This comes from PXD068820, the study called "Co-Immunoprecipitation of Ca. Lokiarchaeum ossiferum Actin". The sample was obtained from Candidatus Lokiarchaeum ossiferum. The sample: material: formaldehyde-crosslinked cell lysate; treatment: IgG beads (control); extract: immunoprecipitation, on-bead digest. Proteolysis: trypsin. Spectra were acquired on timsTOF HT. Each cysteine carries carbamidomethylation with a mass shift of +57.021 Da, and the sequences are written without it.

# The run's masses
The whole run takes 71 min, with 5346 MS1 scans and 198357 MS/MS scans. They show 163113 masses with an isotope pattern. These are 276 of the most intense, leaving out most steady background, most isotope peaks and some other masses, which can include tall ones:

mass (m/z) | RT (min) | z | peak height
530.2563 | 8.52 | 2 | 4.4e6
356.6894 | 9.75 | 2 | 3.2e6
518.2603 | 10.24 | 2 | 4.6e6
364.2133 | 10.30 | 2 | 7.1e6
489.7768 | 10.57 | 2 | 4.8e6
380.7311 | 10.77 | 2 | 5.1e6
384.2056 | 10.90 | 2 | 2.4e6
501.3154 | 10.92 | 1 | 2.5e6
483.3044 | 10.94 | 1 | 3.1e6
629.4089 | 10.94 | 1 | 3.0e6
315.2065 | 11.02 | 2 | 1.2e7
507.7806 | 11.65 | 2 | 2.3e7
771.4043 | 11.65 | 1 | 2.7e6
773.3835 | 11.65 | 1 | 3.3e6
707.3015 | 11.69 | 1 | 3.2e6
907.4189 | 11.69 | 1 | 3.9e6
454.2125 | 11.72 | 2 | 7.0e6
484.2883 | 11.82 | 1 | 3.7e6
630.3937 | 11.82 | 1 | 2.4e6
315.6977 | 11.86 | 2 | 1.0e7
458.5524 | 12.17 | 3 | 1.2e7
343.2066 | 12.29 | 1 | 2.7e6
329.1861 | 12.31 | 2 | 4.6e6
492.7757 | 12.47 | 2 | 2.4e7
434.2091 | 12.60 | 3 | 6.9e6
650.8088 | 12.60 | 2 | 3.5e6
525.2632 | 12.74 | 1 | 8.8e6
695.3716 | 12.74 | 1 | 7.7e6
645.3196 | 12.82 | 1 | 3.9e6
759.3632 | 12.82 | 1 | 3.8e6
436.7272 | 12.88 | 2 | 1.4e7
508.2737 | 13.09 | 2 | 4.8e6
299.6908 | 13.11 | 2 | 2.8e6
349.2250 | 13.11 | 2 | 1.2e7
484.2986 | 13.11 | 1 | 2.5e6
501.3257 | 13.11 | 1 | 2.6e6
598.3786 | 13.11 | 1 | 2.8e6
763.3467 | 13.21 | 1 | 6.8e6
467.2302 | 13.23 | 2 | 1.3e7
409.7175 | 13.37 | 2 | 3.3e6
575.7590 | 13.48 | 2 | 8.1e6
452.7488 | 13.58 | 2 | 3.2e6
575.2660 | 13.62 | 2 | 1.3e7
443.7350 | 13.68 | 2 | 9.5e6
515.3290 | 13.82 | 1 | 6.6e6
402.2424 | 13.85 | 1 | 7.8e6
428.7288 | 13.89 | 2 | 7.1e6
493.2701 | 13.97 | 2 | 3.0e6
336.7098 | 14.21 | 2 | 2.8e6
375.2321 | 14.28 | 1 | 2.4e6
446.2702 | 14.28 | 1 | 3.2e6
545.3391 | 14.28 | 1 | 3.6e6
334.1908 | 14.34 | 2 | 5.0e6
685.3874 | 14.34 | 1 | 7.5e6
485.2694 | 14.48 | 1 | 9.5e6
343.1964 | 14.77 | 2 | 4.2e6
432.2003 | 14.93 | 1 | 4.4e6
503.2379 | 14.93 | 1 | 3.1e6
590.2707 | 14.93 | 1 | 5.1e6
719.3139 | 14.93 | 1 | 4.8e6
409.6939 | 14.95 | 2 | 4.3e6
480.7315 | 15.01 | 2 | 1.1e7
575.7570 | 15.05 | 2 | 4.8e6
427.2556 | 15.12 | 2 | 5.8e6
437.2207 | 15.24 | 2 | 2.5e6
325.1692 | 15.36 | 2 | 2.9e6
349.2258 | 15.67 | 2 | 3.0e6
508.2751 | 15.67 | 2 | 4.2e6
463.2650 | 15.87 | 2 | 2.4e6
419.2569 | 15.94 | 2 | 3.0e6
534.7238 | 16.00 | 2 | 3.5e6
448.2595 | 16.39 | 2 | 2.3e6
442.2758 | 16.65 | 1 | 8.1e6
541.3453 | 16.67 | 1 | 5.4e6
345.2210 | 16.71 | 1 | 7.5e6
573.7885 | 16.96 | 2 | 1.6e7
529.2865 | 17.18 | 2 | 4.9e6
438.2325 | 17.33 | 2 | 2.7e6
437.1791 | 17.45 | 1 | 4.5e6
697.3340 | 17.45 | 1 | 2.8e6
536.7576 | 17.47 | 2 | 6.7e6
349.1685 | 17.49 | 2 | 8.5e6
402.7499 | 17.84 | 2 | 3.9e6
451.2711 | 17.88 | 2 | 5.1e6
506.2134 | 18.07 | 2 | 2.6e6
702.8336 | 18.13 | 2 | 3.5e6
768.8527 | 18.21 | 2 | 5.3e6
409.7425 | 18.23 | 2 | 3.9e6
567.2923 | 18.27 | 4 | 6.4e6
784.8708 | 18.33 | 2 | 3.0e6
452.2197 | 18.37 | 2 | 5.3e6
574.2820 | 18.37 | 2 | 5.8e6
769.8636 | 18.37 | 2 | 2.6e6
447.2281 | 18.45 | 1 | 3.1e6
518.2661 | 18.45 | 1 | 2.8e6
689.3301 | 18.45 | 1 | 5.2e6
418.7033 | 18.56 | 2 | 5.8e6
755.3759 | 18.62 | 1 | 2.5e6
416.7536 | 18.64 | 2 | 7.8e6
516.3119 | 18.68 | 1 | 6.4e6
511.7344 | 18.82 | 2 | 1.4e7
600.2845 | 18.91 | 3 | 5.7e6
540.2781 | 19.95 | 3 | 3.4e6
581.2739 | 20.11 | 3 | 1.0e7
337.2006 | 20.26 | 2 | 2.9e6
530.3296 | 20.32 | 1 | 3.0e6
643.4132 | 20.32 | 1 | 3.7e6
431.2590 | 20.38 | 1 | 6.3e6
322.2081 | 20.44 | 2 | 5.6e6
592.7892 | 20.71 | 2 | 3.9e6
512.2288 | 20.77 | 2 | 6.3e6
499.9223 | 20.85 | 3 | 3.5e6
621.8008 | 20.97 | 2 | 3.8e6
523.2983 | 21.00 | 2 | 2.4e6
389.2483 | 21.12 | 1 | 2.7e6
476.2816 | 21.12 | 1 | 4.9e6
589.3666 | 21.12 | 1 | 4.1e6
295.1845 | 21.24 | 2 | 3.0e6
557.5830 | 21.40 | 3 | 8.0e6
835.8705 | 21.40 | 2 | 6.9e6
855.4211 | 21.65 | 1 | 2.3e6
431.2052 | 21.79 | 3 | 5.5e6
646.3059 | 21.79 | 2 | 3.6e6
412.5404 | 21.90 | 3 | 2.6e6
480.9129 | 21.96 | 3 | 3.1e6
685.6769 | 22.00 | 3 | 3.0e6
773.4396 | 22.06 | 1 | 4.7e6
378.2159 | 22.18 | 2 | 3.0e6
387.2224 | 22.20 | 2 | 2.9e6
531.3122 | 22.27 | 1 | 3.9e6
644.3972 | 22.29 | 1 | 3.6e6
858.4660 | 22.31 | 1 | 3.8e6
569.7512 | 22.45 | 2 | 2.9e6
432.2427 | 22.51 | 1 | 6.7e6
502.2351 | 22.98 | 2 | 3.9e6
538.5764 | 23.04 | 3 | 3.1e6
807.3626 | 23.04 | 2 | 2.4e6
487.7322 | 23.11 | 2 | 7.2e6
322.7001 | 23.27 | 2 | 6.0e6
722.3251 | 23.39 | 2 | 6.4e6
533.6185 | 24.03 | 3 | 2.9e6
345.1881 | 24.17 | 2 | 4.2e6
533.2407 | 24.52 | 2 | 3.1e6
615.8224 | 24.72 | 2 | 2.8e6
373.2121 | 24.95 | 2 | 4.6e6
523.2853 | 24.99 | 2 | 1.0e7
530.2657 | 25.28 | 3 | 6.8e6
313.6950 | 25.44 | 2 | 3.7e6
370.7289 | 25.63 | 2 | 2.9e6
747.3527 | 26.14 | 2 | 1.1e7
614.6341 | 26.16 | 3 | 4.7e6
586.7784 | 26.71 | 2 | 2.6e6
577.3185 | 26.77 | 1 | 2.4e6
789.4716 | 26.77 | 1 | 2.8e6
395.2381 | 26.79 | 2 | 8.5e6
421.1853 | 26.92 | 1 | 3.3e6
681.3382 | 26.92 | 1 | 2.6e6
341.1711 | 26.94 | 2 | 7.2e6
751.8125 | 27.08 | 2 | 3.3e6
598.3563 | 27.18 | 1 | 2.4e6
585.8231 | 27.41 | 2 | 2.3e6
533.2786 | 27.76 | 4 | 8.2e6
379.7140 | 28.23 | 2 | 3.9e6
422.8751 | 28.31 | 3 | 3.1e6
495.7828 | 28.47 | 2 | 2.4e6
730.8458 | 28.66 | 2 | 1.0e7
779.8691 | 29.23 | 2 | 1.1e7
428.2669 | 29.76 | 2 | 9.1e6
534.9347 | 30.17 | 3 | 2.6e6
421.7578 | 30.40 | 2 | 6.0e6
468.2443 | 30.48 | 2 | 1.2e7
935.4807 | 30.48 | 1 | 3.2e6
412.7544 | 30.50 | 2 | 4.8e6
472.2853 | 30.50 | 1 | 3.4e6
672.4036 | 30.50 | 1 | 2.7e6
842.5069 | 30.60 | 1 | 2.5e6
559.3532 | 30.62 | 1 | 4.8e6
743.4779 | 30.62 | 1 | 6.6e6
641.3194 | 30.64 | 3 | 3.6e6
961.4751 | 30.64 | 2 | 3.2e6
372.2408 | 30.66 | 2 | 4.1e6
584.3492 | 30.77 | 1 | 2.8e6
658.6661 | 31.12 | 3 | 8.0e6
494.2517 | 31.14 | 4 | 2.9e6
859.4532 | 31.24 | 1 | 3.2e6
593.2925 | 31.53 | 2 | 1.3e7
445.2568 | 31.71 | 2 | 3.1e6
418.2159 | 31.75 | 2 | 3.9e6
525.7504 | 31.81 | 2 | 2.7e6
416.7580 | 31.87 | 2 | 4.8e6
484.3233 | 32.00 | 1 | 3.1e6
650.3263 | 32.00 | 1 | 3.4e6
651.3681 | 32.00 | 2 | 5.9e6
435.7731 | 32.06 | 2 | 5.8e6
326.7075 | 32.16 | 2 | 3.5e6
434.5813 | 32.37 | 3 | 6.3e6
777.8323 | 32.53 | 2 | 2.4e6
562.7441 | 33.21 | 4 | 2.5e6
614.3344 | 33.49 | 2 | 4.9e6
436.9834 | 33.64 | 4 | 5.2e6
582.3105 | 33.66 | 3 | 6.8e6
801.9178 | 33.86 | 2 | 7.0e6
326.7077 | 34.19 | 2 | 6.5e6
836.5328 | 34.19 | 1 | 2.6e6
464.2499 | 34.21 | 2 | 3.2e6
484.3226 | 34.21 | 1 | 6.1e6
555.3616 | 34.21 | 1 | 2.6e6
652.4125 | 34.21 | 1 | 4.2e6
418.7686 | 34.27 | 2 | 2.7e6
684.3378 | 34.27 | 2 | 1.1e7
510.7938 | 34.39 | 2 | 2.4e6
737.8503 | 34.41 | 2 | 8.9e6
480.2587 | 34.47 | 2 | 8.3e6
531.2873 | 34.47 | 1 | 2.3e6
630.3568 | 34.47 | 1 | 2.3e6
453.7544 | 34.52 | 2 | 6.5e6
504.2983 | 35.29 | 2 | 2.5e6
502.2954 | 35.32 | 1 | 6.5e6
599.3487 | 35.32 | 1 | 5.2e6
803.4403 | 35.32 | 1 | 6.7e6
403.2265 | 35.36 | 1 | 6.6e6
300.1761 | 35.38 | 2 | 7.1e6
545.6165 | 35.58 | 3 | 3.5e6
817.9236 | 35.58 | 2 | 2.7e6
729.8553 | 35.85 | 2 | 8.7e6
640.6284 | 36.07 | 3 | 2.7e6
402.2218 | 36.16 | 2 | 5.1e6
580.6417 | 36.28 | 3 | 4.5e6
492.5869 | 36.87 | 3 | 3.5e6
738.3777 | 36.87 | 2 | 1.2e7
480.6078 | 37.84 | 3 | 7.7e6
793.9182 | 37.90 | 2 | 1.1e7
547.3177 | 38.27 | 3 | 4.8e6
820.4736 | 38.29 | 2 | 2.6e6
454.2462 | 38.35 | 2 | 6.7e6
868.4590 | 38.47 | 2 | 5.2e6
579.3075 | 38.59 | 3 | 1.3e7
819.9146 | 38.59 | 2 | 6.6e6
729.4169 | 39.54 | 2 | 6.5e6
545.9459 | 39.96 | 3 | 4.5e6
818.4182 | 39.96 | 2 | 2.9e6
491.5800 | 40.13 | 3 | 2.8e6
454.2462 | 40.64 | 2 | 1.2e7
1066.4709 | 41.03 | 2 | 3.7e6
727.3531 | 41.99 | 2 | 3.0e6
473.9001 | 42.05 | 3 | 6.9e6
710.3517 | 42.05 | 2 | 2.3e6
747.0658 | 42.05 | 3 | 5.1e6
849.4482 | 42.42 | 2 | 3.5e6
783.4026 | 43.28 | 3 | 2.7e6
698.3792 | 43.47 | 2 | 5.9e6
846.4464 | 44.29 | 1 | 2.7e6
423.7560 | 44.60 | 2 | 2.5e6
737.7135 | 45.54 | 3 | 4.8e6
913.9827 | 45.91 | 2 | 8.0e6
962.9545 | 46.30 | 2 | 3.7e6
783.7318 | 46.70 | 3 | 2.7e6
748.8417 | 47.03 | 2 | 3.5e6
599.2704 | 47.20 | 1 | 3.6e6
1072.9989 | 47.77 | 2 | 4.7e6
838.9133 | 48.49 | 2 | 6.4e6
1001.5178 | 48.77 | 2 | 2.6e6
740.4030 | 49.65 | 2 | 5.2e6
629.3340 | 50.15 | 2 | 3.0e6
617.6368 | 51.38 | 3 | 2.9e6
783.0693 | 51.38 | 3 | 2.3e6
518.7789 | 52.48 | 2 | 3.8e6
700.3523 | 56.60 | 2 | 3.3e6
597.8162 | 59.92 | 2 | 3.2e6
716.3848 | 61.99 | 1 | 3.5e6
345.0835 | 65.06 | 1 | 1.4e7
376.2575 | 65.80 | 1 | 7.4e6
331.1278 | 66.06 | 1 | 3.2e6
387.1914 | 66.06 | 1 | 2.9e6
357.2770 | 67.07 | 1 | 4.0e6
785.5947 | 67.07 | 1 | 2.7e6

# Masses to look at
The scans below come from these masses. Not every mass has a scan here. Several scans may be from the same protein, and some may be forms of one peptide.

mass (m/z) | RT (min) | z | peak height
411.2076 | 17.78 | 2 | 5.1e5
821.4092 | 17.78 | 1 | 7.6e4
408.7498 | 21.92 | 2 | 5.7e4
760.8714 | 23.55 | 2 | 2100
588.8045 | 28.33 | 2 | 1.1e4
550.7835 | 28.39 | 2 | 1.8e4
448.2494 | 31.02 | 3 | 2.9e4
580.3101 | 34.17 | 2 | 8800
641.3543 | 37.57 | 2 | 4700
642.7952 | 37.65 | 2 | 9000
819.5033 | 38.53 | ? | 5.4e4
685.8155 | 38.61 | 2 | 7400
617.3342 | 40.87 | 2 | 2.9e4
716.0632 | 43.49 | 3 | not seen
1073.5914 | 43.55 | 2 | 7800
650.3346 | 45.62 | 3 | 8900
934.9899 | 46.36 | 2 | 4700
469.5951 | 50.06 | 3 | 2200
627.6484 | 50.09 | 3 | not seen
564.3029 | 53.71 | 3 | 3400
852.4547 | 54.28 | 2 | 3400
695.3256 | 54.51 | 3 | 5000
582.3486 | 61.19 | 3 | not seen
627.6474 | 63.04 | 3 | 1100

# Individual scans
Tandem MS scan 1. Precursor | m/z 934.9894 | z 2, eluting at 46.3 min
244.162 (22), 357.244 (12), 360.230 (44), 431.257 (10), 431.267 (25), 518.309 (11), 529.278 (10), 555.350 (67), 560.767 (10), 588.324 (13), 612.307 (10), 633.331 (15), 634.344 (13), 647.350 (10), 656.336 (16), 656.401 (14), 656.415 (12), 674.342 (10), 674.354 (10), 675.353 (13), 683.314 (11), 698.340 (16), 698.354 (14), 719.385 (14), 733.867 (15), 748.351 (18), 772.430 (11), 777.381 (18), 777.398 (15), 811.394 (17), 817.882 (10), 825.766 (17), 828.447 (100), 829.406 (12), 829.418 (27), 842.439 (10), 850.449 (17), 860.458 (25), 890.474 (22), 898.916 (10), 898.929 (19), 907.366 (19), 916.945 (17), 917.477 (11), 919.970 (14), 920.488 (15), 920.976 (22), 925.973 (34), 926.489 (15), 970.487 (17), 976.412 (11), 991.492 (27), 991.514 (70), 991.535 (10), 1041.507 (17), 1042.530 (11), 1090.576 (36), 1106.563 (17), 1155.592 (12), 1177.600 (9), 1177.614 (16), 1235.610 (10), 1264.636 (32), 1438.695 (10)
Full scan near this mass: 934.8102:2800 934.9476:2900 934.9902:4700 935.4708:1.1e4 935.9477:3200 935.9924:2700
Matches:
  IVFASSSSVYGDTPTLPK - very strong
Protein: GDP-mannose 4,6-dehydratase (NEF87_004317, A0ABY6HWY8)
Ion assignments:
m/z 244.162: y2
m/z 357.244: y3
m/z 360.230: b3
m/z 431.267: b4
m/z 555.350: y5
m/z 656.401: y6
m/z 674.354: b7-H2O
m/z 828.447: y8
m/z 860.458: b9-H2O
m/z 925.973: precursor-H2O 2+
m/z 926.489: precursor-NH3 2+
m/z 991.514: y9
m/z 1041.507: b10
m/z 1090.576: y10
m/z 1177.614: y11
m/z 1264.636: y12
m/z 1438.695: y14

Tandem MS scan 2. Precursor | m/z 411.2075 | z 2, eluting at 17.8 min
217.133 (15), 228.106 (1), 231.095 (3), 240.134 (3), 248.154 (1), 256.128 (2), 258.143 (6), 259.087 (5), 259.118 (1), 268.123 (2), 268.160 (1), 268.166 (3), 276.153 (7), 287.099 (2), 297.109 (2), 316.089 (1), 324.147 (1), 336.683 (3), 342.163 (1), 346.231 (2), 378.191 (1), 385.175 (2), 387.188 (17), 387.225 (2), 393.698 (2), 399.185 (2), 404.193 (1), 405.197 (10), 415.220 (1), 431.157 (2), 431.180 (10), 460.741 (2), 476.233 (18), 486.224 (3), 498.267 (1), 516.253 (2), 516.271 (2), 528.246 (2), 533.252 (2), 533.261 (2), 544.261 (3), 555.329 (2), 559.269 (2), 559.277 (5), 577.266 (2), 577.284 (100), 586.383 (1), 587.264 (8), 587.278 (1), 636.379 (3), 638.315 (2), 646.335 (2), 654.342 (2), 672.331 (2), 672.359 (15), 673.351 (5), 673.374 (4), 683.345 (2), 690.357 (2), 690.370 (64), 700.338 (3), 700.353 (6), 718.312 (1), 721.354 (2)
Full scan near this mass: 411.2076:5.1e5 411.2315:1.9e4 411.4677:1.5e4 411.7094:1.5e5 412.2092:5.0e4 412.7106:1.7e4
Matches:
  MLTAEEK - very strong
Protein: Hemoglobin subunit beta (HBB, P02070, Bos taurus) (or a close relative), a common contaminant
Ion assignments:
m/z 217.133: a2
m/z 258.143: y2-H2O
m/z 276.153: y2
m/z 336.683: y6-H2O 2+
m/z 387.188: y3-H2O
m/z 405.197: y3
m/z 415.220: internal-LTAE
m/z 431.180: internal-TAEE
m/z 476.233: y4
m/z 528.246: b5-H2O
m/z 559.269: y5-H2O
m/z 577.284: y5
m/z 672.359: y6-H2O
m/z 673.351: y6-NH3
m/z 690.370: y6

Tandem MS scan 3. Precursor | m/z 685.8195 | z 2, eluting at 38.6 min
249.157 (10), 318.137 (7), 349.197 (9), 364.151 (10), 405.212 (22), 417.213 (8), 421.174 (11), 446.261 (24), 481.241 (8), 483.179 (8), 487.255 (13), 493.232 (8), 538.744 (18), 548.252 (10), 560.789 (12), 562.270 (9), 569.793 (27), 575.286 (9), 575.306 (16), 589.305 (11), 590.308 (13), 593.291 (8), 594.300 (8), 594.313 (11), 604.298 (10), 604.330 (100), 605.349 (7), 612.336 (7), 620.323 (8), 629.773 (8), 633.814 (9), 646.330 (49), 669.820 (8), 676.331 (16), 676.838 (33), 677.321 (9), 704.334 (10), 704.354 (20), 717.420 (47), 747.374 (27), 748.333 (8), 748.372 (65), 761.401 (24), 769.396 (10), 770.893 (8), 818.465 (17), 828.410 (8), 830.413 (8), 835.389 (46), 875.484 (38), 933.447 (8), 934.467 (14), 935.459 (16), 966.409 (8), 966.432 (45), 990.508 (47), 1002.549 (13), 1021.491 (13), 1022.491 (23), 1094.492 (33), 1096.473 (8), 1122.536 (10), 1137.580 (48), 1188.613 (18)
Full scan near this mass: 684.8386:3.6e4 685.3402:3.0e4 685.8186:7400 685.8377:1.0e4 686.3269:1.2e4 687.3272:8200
Matches:
  LYQMMEEGELK - very strong
Protein: Adenosylhomocysteinase (ahcY, A0ABY6HV84)
Ion assignments:
m/z 249.157: a2
m/z 405.212: b3
m/z 446.261: y4
m/z 538.744: y9-H2O 2+
m/z 575.306: y5
m/z 704.354: y6
m/z 835.389: y7
m/z 966.432: y8
m/z 1094.492: y9

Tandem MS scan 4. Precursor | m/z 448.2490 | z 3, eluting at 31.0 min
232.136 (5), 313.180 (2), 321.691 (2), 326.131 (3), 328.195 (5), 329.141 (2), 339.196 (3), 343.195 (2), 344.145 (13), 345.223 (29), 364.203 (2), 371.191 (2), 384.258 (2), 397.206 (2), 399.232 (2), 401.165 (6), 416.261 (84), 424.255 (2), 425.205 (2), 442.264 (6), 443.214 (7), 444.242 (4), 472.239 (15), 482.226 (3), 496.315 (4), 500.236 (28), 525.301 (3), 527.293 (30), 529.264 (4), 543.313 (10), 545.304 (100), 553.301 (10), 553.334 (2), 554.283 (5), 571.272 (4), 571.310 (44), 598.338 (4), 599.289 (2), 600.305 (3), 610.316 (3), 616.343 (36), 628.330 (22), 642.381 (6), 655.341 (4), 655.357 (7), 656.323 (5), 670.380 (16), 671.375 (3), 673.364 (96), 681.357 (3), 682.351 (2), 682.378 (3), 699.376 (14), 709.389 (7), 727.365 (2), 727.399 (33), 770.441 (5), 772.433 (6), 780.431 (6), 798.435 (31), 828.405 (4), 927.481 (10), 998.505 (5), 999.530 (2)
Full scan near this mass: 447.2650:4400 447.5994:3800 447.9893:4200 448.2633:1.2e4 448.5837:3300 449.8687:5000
Matches: unknown

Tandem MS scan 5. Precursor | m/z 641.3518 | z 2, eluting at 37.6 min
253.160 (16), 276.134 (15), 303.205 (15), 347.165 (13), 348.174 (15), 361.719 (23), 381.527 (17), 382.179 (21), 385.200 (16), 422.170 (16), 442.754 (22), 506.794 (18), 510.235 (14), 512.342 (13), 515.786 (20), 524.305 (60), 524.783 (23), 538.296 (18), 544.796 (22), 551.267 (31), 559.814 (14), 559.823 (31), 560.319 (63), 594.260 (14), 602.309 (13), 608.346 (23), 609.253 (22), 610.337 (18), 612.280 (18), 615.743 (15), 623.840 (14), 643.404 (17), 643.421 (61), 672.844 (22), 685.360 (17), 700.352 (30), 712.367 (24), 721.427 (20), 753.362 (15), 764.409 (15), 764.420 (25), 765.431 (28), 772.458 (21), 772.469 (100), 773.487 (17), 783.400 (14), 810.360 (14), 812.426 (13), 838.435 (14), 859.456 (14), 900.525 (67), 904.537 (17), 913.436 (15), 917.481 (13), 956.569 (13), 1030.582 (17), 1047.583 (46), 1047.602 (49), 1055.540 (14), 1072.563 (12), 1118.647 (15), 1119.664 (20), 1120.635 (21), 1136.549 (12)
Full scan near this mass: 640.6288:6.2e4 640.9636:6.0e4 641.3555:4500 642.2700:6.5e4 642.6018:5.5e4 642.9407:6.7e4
Matches:
  YAFQELNLRK - very strong
Protein: N-acetyltransferase domain-containing protein (NEF87_001063, A0ABY6HN95)
Ion assignments:
m/z 382.179: b3
m/z 510.235: b4
m/z 515.786: y8-NH3 2+
m/z 524.305: y8 2+
m/z 559.823: y9 2+
m/z 643.421: y5
m/z 772.469: y6
m/z 900.525: y7
m/z 1030.582: y8-NH3
m/z 1047.602: y8
m/z 1118.647: y9

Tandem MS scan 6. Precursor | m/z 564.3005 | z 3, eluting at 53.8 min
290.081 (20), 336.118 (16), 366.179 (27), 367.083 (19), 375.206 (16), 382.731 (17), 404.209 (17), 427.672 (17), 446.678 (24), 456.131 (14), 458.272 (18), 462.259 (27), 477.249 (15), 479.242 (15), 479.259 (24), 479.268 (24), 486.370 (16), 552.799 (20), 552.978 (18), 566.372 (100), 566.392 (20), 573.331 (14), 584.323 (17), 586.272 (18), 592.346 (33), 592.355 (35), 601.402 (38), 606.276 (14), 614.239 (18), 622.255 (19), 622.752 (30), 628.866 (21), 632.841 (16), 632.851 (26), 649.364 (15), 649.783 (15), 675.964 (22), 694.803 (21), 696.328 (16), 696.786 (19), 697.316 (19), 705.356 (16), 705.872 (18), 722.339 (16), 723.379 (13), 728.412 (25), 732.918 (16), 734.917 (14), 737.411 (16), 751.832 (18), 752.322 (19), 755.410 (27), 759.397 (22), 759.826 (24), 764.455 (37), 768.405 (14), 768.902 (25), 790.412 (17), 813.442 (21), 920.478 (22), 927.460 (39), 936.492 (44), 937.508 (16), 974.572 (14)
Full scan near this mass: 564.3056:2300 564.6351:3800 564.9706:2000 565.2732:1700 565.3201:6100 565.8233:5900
Matches:
  EVHLIYGDYDLIIK - very strong
Protein: Transcription regulator AsnC/Lrp ligand binding domain-containing protein (NEF87_005023, A0ABY6HZC5)
Ion assignments:
m/z 336.118: internal-YGD
m/z 366.179: b3
m/z 382.731: y6 2+
m/z 479.259: b4
m/z 486.370: y4
m/z 592.346: b5
m/z 601.402: y5
m/z 723.379: y12-NH3 2+
m/z 737.411: b6-H2O
m/z 755.410: b6
m/z 764.455: y6
m/z 927.460: b8
m/z 936.492: y8

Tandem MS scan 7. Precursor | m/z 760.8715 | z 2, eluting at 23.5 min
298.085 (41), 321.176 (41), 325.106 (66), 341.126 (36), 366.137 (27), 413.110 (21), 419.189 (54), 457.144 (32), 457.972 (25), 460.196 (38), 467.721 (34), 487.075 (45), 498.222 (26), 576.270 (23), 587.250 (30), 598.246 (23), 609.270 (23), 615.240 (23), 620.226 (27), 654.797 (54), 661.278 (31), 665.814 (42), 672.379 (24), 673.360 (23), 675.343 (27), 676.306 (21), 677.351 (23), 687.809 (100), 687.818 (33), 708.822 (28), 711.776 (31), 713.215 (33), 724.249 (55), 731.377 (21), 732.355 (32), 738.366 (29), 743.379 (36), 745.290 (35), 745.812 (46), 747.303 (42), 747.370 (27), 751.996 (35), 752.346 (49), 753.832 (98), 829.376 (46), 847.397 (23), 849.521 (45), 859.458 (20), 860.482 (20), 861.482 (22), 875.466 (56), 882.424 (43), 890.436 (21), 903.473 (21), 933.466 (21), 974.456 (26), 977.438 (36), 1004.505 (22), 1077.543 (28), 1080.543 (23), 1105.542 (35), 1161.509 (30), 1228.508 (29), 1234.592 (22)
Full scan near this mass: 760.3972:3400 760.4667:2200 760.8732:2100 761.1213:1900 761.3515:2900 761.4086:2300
Matches:
  IVFQGEN[+0.9840]GKQEDR - moderate
Protein: Thiol:disulfide interchange protein DsbD (NEF87_001335, A0ABY6HNR5), if the peptide is right
Ion assignments:
m/z 419.189: y3
m/z 654.797: y11 2+
m/z 675.343: y5
m/z 732.355: y6
m/z 752.346: precursor-NH3 2+
m/z 829.376: b8-NH3
m/z 847.397: y7
m/z 1161.509: y10

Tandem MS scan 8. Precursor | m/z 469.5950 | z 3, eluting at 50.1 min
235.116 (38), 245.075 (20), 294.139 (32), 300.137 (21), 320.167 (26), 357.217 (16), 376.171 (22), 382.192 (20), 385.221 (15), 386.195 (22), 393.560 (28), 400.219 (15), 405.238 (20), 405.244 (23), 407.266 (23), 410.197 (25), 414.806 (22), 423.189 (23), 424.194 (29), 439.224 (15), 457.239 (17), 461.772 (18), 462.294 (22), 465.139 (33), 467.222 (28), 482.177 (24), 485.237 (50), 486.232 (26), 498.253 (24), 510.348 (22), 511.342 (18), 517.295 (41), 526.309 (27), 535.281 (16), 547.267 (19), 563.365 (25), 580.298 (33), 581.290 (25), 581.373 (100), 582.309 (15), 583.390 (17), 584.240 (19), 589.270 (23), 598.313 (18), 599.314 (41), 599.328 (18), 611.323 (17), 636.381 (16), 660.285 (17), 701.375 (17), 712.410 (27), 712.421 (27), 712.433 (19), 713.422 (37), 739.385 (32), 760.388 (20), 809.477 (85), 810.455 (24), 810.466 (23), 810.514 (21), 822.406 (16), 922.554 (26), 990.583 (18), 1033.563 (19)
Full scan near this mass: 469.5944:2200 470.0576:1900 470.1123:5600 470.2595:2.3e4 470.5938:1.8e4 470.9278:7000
Matches:
  QNIELPMALLHK - very strong
Protein: ABC transporter ATP-binding protein (NEF87_000675, A0ABY6HLY2)
Ion assignments:
m/z 300.137: internal-PMA
m/z 405.238: y7 2+
m/z 457.239: a4
m/z 461.772: y8 2+
m/z 467.222: b4-H2O
m/z 485.237: b4
m/z 510.348: y4
m/z 517.295: y9-H2O 2+
m/z 526.309: y9 2+
m/z 580.298: b5-H2O
m/z 581.290: b5-NH3
m/z 581.373: y5
m/z 598.313: b5
m/z 712.421: y6
m/z 809.477: y7
m/z 922.554: y8

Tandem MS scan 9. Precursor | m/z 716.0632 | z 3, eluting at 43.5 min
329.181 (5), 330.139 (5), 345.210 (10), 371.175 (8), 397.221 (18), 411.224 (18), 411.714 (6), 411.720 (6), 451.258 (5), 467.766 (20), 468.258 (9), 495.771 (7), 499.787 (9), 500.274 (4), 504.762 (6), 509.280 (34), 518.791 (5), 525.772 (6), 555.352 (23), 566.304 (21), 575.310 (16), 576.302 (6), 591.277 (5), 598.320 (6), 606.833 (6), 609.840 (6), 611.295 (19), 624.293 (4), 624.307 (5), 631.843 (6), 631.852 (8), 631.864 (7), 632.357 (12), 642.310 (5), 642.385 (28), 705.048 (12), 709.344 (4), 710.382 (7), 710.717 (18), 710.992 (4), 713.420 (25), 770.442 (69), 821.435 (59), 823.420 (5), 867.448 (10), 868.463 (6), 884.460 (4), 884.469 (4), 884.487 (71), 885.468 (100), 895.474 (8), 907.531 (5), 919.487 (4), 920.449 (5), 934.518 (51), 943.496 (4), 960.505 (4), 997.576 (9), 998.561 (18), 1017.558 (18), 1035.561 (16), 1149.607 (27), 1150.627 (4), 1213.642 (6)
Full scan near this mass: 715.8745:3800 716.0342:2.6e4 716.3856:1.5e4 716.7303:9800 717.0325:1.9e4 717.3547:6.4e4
Matches:
  VLTHCPIITNINGASPITPK - very strong
Protein: OsmC family peroxiredoxin (NEF87_001101, A0ABY6HMS8)
Ion assignments:
m/z 329.181: internal-ITN
m/z 330.139: internal-NGAS
m/z 345.210: y3
m/z 371.175: internal-CPI
m/z 411.224: b7 2+
m/z 451.258: b4
m/z 467.766: b8 2+
m/z 509.280: b9-H2O 2+
m/z 555.352: y5
m/z 566.304: b10-H2O 2+
m/z 575.310: b10 2+
m/z 598.320: y12-NH3 2+
m/z 606.833: y12 2+
m/z 611.295: b5
m/z 631.852: b11 2+
m/z 632.357: b11 2+ isotope
m/z 642.385: y6
m/z 710.382: precursor-NH3 3+
m/z 713.420: y7
m/z 770.442: y8
m/z 821.435: b7
m/z 867.448: y9-NH3
m/z 884.487: y9
m/z 934.518: b8
m/z 943.496: b18-NH3 2+
m/z 997.576: y10
m/z 1017.558: b9-H2O
m/z 1035.561: b9
m/z 1149.607: b10

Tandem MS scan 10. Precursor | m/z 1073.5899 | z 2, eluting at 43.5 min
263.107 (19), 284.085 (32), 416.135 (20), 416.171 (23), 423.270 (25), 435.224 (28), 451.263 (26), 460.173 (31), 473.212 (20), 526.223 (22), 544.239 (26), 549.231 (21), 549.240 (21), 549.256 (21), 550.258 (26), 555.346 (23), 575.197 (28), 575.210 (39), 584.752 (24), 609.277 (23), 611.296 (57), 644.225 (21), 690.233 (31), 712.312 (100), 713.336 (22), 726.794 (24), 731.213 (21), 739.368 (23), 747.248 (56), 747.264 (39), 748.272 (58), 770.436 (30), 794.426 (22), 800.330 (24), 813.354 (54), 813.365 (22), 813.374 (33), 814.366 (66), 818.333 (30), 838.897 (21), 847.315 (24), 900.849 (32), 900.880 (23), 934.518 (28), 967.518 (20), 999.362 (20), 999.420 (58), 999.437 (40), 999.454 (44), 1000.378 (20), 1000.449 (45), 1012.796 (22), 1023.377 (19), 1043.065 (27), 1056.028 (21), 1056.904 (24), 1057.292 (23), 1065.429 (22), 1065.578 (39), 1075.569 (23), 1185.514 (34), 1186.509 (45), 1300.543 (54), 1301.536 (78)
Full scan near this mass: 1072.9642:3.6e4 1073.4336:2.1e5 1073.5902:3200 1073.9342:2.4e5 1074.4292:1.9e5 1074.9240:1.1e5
The same neutral mass as scan 9, in a different charge state and at about the same time. The peaks in common include that scan's b4, b5, b8, y5 and y8.
Matches:
  VLTHCPIITNINGASPITPK - strong
Protein: OsmC family peroxiredoxin (NEF87_001101, A0ABY6HMS8)
Ion assignments:
m/z 423.270: a4
m/z 451.263: b4
m/z 555.346: y5
m/z 611.296: b5
m/z 770.436: y8
m/z 934.518: b8
m/z 967.518: y18 2+

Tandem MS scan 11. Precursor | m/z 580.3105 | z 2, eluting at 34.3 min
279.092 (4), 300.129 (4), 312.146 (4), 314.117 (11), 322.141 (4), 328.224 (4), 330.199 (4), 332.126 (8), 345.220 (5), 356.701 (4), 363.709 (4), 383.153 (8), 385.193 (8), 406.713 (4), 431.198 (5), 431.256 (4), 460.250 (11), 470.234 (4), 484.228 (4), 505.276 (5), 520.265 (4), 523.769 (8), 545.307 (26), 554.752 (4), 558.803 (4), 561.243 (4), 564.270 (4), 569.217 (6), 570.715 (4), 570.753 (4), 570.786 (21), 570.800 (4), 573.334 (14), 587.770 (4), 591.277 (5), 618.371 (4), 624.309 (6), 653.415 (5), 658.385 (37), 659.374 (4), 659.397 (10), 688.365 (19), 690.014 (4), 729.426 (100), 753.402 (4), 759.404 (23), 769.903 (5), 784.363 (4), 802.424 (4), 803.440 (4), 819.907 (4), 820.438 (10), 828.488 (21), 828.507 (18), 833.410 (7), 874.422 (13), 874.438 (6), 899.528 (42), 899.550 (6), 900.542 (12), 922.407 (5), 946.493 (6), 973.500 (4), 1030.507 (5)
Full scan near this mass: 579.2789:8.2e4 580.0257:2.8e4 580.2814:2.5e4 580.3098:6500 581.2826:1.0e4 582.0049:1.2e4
Matches:
  EMAVALNANVK - very strong
Protein: Lsm C-terminal domain-containing protein (NEF87_002180, A0ABY6HQV7)
Ion assignments:
m/z 300.129: internal-NAN
m/z 314.117: b3-H2O
m/z 332.126: b3
m/z 356.701: y7-NH3 2+
m/z 431.198: b4
m/z 431.256: y4
m/z 484.228: b5-H2O
m/z 545.307: y5
m/z 658.385: y6
m/z 729.426: y7
m/z 828.488: y8
m/z 899.528: y9

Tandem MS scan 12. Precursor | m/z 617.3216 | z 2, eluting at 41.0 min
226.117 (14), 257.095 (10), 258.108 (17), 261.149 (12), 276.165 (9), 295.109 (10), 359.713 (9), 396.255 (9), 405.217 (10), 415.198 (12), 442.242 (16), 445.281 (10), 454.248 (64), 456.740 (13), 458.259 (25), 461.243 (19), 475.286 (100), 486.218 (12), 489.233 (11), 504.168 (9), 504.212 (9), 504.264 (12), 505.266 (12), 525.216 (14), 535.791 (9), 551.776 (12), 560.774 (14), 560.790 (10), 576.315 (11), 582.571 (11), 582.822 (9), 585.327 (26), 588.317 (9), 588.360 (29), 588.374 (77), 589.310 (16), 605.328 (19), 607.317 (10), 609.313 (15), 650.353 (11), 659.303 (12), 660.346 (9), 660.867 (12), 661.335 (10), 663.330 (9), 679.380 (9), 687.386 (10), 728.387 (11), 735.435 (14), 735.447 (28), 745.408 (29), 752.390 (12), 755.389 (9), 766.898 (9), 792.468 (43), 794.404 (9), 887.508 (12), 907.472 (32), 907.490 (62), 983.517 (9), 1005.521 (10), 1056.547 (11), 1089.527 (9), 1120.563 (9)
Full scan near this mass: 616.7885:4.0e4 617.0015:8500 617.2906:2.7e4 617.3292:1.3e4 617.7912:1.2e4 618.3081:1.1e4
Matches:
  IM[+15.9949]DIQIDELK - strong
Protein: OsmC family peroxiredoxin (NEF87_001101, A0ABY6HMS8)
Ion assignments:
m/z 461.243: a4
m/z 489.233: b4
m/z 504.264: y4
m/z 551.776: y9-H2O 2+
m/z 560.774: y9 2+
m/z 728.387: y6-NH3
m/z 745.408: y6
m/z 1056.547: y9-CH4SO
m/z 1120.563: y9

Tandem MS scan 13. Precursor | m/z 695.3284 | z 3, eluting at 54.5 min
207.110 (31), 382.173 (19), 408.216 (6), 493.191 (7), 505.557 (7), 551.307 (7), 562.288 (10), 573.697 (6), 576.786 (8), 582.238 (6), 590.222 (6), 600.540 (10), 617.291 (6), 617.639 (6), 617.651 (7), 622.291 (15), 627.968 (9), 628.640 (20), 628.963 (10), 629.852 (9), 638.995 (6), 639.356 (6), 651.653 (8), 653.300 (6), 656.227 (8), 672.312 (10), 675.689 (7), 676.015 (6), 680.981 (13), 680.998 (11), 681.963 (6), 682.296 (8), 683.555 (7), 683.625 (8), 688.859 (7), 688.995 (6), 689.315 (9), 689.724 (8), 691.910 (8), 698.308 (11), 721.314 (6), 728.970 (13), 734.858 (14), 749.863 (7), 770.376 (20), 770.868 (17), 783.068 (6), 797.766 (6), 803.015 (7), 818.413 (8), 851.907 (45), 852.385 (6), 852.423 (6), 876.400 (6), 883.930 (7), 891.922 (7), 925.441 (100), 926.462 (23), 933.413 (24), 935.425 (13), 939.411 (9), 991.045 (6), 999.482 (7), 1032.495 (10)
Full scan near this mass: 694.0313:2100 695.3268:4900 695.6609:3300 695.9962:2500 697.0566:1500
Matches:
  SFFYAWHIVGGVEEEEGK - strong
Protein: proteasome endopeptidase complex (NEF87_001989, A0ABY6HTB1)
Ion assignments:
m/z 207.110: a2
m/z 382.173: b3
m/z 689.315: precursor-H2O 3+
m/z 734.858: y13 2+
m/z 770.376: y14 2+
m/z 851.907: y15 2+
m/z 876.400: y8
m/z 925.441: y16 2+
m/z 933.413: y9
m/z 939.411: b7
m/z 1032.495: y10

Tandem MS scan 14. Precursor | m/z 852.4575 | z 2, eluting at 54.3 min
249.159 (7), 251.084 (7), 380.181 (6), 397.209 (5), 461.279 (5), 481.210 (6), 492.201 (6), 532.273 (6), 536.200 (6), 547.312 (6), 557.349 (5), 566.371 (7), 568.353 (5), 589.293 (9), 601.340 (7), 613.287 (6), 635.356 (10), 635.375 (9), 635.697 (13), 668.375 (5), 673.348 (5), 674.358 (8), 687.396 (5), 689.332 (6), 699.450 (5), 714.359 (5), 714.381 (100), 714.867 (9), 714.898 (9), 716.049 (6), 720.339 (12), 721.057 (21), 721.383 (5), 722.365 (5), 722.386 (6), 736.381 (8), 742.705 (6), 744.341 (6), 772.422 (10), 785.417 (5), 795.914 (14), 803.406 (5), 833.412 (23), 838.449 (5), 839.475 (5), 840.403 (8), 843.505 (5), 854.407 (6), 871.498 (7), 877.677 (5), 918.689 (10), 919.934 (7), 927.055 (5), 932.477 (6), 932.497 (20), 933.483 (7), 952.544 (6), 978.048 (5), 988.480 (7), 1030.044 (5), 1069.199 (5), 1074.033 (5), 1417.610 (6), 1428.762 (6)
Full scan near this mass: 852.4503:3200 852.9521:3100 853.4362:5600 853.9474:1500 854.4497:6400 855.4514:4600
Matches:
  IYPGELVVIMGPSGSGK - very strong
Protein: Vitamin B12 import ATP-binding protein BtuD (NEF87_001423, A0ABY6HP87)
Ion assignments:
m/z 249.159: a2
m/z 397.209: internal-PGEL
m/z 532.273: y6
m/z 589.293: y7
m/z 673.348: b6
m/z 714.381: y15 2+
m/z 720.339: y8
m/z 772.422: b7
m/z 795.914: y16 2+
m/z 833.412: y9
m/z 871.498: b8
m/z 932.477: y10
m/z 933.483: y10 isotope

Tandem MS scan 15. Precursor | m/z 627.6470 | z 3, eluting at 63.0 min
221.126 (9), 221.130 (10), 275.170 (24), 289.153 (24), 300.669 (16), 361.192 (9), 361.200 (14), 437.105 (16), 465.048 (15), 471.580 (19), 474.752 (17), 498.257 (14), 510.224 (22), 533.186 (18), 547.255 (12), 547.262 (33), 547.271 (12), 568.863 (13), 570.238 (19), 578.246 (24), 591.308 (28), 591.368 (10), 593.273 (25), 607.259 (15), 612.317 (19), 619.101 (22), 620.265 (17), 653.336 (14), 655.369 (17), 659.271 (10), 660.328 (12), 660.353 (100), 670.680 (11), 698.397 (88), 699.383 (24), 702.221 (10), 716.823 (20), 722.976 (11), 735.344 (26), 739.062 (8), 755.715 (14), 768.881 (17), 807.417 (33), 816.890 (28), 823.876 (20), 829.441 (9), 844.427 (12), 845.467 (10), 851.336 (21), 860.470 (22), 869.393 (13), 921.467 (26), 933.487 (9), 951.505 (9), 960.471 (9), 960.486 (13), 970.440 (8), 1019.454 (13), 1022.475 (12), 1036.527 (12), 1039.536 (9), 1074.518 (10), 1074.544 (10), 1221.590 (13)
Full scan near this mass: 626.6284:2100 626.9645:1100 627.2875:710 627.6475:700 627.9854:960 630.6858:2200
Matches:
  NRVQTVFDNFLADWR - very strong
Protein: Lsm C-terminal domain-containing protein (NEF87_002180, A0ABY6HQV7)
Ion assignments:
m/z 361.200: y2
m/z 510.224: y8-NH3 2+
m/z 547.262: y4
m/z 660.353: y5
m/z 698.397: b6
m/z 807.417: y6
m/z 845.467: b7
m/z 921.467: y7
m/z 960.486: b8
m/z 1019.454: y8-NH3
m/z 1074.544: b9
m/z 1221.590: b10

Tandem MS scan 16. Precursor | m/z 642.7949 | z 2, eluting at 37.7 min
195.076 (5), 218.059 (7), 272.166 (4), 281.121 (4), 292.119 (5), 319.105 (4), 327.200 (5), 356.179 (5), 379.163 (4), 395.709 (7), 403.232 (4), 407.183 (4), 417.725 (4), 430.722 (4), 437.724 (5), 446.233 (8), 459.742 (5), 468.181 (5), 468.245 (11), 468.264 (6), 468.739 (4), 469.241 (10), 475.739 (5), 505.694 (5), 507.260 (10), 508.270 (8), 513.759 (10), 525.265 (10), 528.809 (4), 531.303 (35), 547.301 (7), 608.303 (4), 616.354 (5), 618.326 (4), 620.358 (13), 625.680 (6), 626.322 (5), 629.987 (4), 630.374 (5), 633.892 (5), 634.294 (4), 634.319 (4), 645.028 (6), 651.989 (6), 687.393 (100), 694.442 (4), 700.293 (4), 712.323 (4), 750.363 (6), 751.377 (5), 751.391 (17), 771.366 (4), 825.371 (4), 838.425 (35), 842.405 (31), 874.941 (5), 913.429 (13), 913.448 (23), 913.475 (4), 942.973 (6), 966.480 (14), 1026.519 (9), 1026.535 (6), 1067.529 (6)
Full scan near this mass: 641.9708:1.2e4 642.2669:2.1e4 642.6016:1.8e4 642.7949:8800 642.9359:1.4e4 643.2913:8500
Matches:
  GCTQSMLGFGAR - very strong
Protein: Adenosylhomocysteinase (ahcY, A0ABY6HV84)
Ion assignments:
m/z 218.059: b2
m/z 319.105: b3
m/z 507.260: y5
m/z 525.265: y10-H2O 2+
m/z 620.358: y6
m/z 751.391: y7
m/z 838.425: y8
m/z 966.480: y9
m/z 1067.529: y10

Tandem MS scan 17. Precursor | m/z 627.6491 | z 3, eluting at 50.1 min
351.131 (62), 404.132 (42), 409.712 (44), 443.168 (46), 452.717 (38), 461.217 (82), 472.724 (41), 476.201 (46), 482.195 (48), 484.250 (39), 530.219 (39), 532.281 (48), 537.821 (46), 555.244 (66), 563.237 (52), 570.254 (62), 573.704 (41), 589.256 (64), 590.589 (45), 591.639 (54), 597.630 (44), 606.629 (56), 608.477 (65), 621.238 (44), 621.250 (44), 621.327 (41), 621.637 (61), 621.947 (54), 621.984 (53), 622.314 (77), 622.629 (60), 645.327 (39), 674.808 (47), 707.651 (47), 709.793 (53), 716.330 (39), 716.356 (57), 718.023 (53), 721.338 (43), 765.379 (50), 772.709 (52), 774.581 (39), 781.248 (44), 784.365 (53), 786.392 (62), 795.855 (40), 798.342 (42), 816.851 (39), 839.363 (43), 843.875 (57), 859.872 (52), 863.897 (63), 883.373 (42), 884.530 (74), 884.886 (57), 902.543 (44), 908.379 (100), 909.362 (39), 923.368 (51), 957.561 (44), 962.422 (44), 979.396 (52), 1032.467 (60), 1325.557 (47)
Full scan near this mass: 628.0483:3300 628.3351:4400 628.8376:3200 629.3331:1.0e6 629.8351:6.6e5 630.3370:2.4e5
Matches:
  KIVIVDFSATWCGPCK - strong
Protein: Thiol:disulfide interchange protein DsbD (NEF87_001335, A0ABY6HNR5)
Ion assignments:
m/z 461.217: y4
m/z 537.821: b10 2+
m/z 621.250: y5
m/z 621.637: precursor-H2O 3+
m/z 621.984: precursor-NH3 3+
m/z 622.314: precursor-NH3 3+ isotope
m/z 884.530: b8-H2O
m/z 902.543: b8
m/z 908.379: y7
m/z 979.396: y8

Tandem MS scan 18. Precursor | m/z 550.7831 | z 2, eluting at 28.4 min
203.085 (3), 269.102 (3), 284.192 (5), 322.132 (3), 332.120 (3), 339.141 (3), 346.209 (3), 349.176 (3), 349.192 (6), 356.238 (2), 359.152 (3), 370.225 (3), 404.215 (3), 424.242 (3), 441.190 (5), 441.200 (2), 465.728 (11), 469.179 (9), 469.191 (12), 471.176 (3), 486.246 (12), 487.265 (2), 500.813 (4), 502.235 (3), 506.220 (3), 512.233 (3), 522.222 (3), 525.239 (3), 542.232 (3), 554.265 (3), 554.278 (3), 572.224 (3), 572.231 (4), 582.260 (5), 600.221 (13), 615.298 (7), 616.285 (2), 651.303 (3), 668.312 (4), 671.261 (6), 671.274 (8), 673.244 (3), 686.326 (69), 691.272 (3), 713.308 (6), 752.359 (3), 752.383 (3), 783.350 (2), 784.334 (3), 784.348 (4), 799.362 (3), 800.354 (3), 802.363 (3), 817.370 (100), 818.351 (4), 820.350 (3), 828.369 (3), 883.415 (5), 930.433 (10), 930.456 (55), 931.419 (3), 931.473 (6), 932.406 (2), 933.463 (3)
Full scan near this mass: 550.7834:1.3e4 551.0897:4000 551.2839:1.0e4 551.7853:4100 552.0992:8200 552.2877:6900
Matches:
  GIIMAEHMAK - very strong
Protein: Adenosylhomocysteinase (ahcY, A0ABY6HV84)
Ion assignments:
m/z 203.085: internal-MA
m/z 284.192: b3
m/z 349.192: y3
m/z 465.728: y8 2+
m/z 486.246: y4
m/z 615.298: y5
m/z 668.312: y6-H2O
m/z 686.326: y6
m/z 752.383: b7
m/z 799.362: y7-H2O
m/z 800.354: y7-NH3
m/z 817.370: y7
m/z 883.415: b8
m/z 930.456: y8

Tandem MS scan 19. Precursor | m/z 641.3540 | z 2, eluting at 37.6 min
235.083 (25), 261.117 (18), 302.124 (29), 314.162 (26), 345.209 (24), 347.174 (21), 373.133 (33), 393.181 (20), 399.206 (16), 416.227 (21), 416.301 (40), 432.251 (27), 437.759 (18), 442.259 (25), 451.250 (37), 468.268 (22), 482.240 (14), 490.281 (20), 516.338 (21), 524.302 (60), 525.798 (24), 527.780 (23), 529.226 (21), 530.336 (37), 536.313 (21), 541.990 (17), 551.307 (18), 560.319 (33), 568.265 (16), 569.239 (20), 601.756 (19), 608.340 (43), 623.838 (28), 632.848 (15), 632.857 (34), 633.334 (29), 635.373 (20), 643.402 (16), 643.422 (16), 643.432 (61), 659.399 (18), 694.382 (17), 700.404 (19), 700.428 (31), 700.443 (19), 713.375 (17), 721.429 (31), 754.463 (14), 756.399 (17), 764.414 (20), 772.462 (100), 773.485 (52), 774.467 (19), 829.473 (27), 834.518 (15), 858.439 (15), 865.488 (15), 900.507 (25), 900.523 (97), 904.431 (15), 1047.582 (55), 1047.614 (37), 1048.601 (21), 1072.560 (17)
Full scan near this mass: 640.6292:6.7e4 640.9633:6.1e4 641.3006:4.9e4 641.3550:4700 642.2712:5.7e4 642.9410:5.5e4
Same precursor as scan 5 and at about the same time. Shared peaks include scan 5's y5, y6, y7, y8 and y8 2+.
Matches:
  YAFQELNLRK - very strong
Protein: N-acetyltransferase domain-containing protein (NEF87_001063, A0ABY6HN95)
Ion assignments:
m/z 416.301: y3
m/z 442.259: y7-NH3 2+
m/z 524.302: y8 2+
m/z 530.336: y4
m/z 551.307: y9-NH3 2+
m/z 632.848: precursor-NH3 2+
m/z 643.422: y5
m/z 754.463: y6-H2O
m/z 772.462: y6
m/z 900.523: y7
m/z 1047.582: y8

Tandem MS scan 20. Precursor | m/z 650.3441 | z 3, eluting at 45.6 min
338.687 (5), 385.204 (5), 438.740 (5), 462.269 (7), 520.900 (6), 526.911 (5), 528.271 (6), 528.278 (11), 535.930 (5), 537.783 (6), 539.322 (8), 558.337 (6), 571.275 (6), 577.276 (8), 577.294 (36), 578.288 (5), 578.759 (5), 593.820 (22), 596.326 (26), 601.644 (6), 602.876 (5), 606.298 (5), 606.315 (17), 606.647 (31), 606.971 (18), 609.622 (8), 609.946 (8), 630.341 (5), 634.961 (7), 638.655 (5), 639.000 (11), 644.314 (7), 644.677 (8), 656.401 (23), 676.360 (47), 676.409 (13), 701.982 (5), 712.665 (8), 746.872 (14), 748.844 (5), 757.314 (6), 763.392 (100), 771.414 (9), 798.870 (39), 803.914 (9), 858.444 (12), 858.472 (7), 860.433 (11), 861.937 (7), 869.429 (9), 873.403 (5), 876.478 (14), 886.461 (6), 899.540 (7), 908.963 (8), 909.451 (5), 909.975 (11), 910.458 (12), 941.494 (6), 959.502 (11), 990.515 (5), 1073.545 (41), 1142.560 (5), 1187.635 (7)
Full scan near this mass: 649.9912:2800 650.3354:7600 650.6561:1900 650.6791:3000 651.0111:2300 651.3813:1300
Matches:
  KIDSLVDSTNISVDLSSR - very strong
Protein: Uncharacterized protein (NEF87_003054, A0ABY6HWD5)
Ion assignments:
m/z 338.687: y6 2+
m/z 438.740: y8 2+
m/z 462.269: y4
m/z 528.271: b10-H2O 2+
m/z 537.783: y10-NH3 2+
m/z 539.322: b5-H2O
m/z 577.294: y5
m/z 593.820: b11 2+
m/z 644.677: precursor-NH3 3+
m/z 656.401: b6
m/z 676.360: y6
m/z 763.392: y7
m/z 771.414: b7
m/z 858.444: b8
m/z 858.472: y8-H2O
m/z 876.478: y8
m/z 941.494: b9-H2O
m/z 959.502: b9
m/z 990.515: y9
m/z 1073.545: b10

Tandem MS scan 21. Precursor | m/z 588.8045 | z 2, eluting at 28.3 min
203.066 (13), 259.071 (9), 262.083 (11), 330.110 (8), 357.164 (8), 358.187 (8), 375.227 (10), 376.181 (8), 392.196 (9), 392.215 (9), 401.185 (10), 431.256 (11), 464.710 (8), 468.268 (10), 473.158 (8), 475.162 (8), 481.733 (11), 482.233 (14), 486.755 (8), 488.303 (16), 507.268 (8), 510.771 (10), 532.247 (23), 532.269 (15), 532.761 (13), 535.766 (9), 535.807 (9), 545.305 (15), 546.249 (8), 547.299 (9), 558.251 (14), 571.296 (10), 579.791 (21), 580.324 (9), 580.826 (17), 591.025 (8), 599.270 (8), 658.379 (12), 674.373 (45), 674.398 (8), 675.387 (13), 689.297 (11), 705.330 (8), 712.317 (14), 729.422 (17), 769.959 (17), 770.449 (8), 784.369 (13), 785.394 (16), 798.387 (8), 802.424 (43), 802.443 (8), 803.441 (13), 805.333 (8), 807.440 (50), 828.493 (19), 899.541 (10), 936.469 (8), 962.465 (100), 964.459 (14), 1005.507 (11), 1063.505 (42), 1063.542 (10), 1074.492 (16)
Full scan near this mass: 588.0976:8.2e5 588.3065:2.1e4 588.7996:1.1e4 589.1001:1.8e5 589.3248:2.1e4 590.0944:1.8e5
Matches:
  EM[+15.9949]AVALNANVK as its M+1 isotope - strong
Protein: Lsm C-terminal domain-containing protein (NEF87_002180, A0ABY6HQV7)
Ion assignments:
m/z 259.071: b2-H2O
m/z 330.110: b3-H2O
m/z 431.256: y4
m/z 545.305: y5
m/z 579.791: precursor-NH3 2+
m/z 658.379: y6
m/z 729.422: y7
m/z 798.387: b8-H2O
m/z 828.493: y8
m/z 899.541: y9

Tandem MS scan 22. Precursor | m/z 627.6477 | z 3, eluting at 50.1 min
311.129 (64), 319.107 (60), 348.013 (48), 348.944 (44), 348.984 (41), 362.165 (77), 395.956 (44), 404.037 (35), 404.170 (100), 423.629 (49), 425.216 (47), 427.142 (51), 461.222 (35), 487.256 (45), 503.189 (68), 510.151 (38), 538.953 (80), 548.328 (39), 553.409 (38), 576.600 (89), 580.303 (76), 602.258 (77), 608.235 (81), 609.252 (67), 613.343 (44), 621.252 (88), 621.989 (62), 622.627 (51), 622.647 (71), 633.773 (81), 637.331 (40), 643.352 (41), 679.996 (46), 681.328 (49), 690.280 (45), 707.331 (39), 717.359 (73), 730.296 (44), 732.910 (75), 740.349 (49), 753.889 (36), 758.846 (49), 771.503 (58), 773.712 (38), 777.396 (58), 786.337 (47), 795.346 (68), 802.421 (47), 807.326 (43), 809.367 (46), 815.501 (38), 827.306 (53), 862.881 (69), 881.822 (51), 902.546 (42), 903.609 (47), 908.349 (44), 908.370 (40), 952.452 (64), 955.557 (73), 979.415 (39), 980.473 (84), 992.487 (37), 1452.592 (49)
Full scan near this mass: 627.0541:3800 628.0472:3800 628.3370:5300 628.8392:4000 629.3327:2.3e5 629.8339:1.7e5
The same precursor as scan 17 and at about the same time. Recurring here: that scan's b8, y4, y5, y7 and y8.
Matches:
  KIVIVDFSATWCGPCK - strong
Protein: Thiol:disulfide interchange protein DsbD (NEF87_001335, A0ABY6HNR5)
Ion assignments:
m/z 311.129: y5 2+
m/z 404.170: y6 2+
m/z 461.222: y4
m/z 553.409: b5
m/z 621.252: y5
m/z 807.326: y6
m/z 815.501: b7
m/z 902.546: b8
m/z 908.370: y7
m/z 955.557: b9-H2O
m/z 979.415: y8

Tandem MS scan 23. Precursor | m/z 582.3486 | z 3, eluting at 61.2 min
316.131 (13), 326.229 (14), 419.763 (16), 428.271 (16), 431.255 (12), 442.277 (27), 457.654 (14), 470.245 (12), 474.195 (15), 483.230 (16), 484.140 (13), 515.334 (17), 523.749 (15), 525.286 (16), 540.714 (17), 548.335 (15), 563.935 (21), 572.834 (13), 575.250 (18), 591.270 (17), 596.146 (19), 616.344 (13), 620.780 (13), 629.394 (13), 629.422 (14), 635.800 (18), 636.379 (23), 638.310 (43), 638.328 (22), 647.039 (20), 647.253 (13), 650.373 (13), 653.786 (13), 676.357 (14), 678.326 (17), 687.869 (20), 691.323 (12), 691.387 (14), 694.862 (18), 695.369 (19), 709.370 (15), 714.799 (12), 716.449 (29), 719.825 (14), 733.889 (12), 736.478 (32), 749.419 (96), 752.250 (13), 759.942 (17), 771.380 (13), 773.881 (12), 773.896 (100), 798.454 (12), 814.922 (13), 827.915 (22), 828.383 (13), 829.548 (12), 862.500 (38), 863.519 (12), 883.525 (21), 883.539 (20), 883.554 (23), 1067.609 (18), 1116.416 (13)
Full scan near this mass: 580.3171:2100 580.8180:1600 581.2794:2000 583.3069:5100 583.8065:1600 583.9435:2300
Matches:
  ILKPGGIGFINFIDIK - strong
Protein: Ubiquinone biosynthesis O-methyltransferase, mitochondrial (NEF87_001614, A0ABY6HS85)
Ion assignments:
m/z 442.277: b9 2+
m/z 525.286: y9-NH3 2+
m/z 736.478: b8
m/z 749.419: y6
m/z 759.942: y14 2+
m/z 862.500: y7
m/z 883.539: b9

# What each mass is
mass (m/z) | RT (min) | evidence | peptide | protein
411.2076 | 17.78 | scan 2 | MLTAEEK | HBB of Bos taurus (or a close relative), a contaminant
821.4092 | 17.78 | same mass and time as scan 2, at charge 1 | MLTAEEK | HBB of Bos taurus (or a close relative), a contaminant
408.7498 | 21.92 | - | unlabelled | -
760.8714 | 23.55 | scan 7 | IVFQGEN[+0.9840]GKQEDR (uncertain) | Thiol:disulfide interchange protein DsbD (A0ABY6HNR5), if the peptide is right
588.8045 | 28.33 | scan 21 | EM[+15.9949]AVALNANVK as its M+1 isotope | Lsm C-terminal domain-containing protein (A0ABY6HQV7)
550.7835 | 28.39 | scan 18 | GIIMAEHMAK | ahcY
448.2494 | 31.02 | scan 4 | unlabelled | -
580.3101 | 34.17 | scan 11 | EMAVALNANVK | Lsm C-terminal domain-containing protein (A0ABY6HQV7)
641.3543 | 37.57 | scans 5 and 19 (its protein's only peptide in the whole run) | YAFQELNLRK | N-acetyltransferase domain-containing protein (A0ABY6HN95) (rests on one peptide)
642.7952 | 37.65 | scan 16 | GCTQSMLGFGAR | ahcY
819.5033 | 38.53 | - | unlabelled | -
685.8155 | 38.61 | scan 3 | LYQMMEEGELK | ahcY
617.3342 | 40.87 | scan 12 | IM[+15.9949]DIQIDELK | OsmC family peroxiredoxin (A0ABY6HMS8)
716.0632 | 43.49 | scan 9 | VLTHCPIITNINGASPITPK | OsmC family peroxiredoxin (A0ABY6HMS8)
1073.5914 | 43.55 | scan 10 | VLTHCPIITNINGASPITPK | OsmC family peroxiredoxin (A0ABY6HMS8)
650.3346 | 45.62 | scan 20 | KIDSLVDSTNISVDLSSR | Uncharacterized protein (A0ABY6HWD5)
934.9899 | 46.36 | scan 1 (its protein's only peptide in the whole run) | IVFASSSSVYGDTPTLPK | GDP-mannose 4,6-dehydratase (A0ABY6HWY8) (rests on one peptide)
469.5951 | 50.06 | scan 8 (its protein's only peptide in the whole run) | QNIELPMALLHK | ABC transporter ATP-binding protein (A0ABY6HLY2) (rests on one peptide)
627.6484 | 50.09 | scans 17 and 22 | KIVIVDFSATWCGPCK | Thiol:disulfide interchange protein DsbD (A0ABY6HNR5)
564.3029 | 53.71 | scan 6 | EVHLIYGDYDLIIK | Transcription regulator AsnC/Lrp ligand binding domain-containing protein (A0ABY6HZC5)
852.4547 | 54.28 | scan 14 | IYPGELVVIMGPSGSGK | Vitamin B12 import ATP-binding protein BtuD (A0ABY6HP87)
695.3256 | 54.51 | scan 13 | SFFYAWHIVGGVEEEEGK | proteasome endopeptidase complex (A0ABY6HTB1)
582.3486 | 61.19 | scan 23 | ILKPGGIGFINFIDIK | Ubiquinone biosynthesis O-methyltransferase, mitochondrial (A0ABY6HS85)
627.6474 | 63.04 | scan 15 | NRVQTVFDNFLADWR | Lsm C-terminal domain-containing protein (A0ABY6HQV7)

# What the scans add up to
- Scans 3, 16 and 18: 3 peptides of Adenosylhomocysteinase (ahcY, A0ABY6HV84). These scans cover residues 176-186, 239-250 and 292-301 of its 443 residues.
- Scans 9, 10 and 12: 2 peptides of OsmC family peroxiredoxin (NEF87_001101, A0ABY6HMS8). These scans cover residues 88-97 and 145-164 of its 171 residues.
- Scans 11, 15 and 21: 2 peptides of Lsm C-terminal domain-containing protein (NEF87_002180, A0ABY6HQV7). These scans cover residues 12-22 and 129-143 of its 148 residues.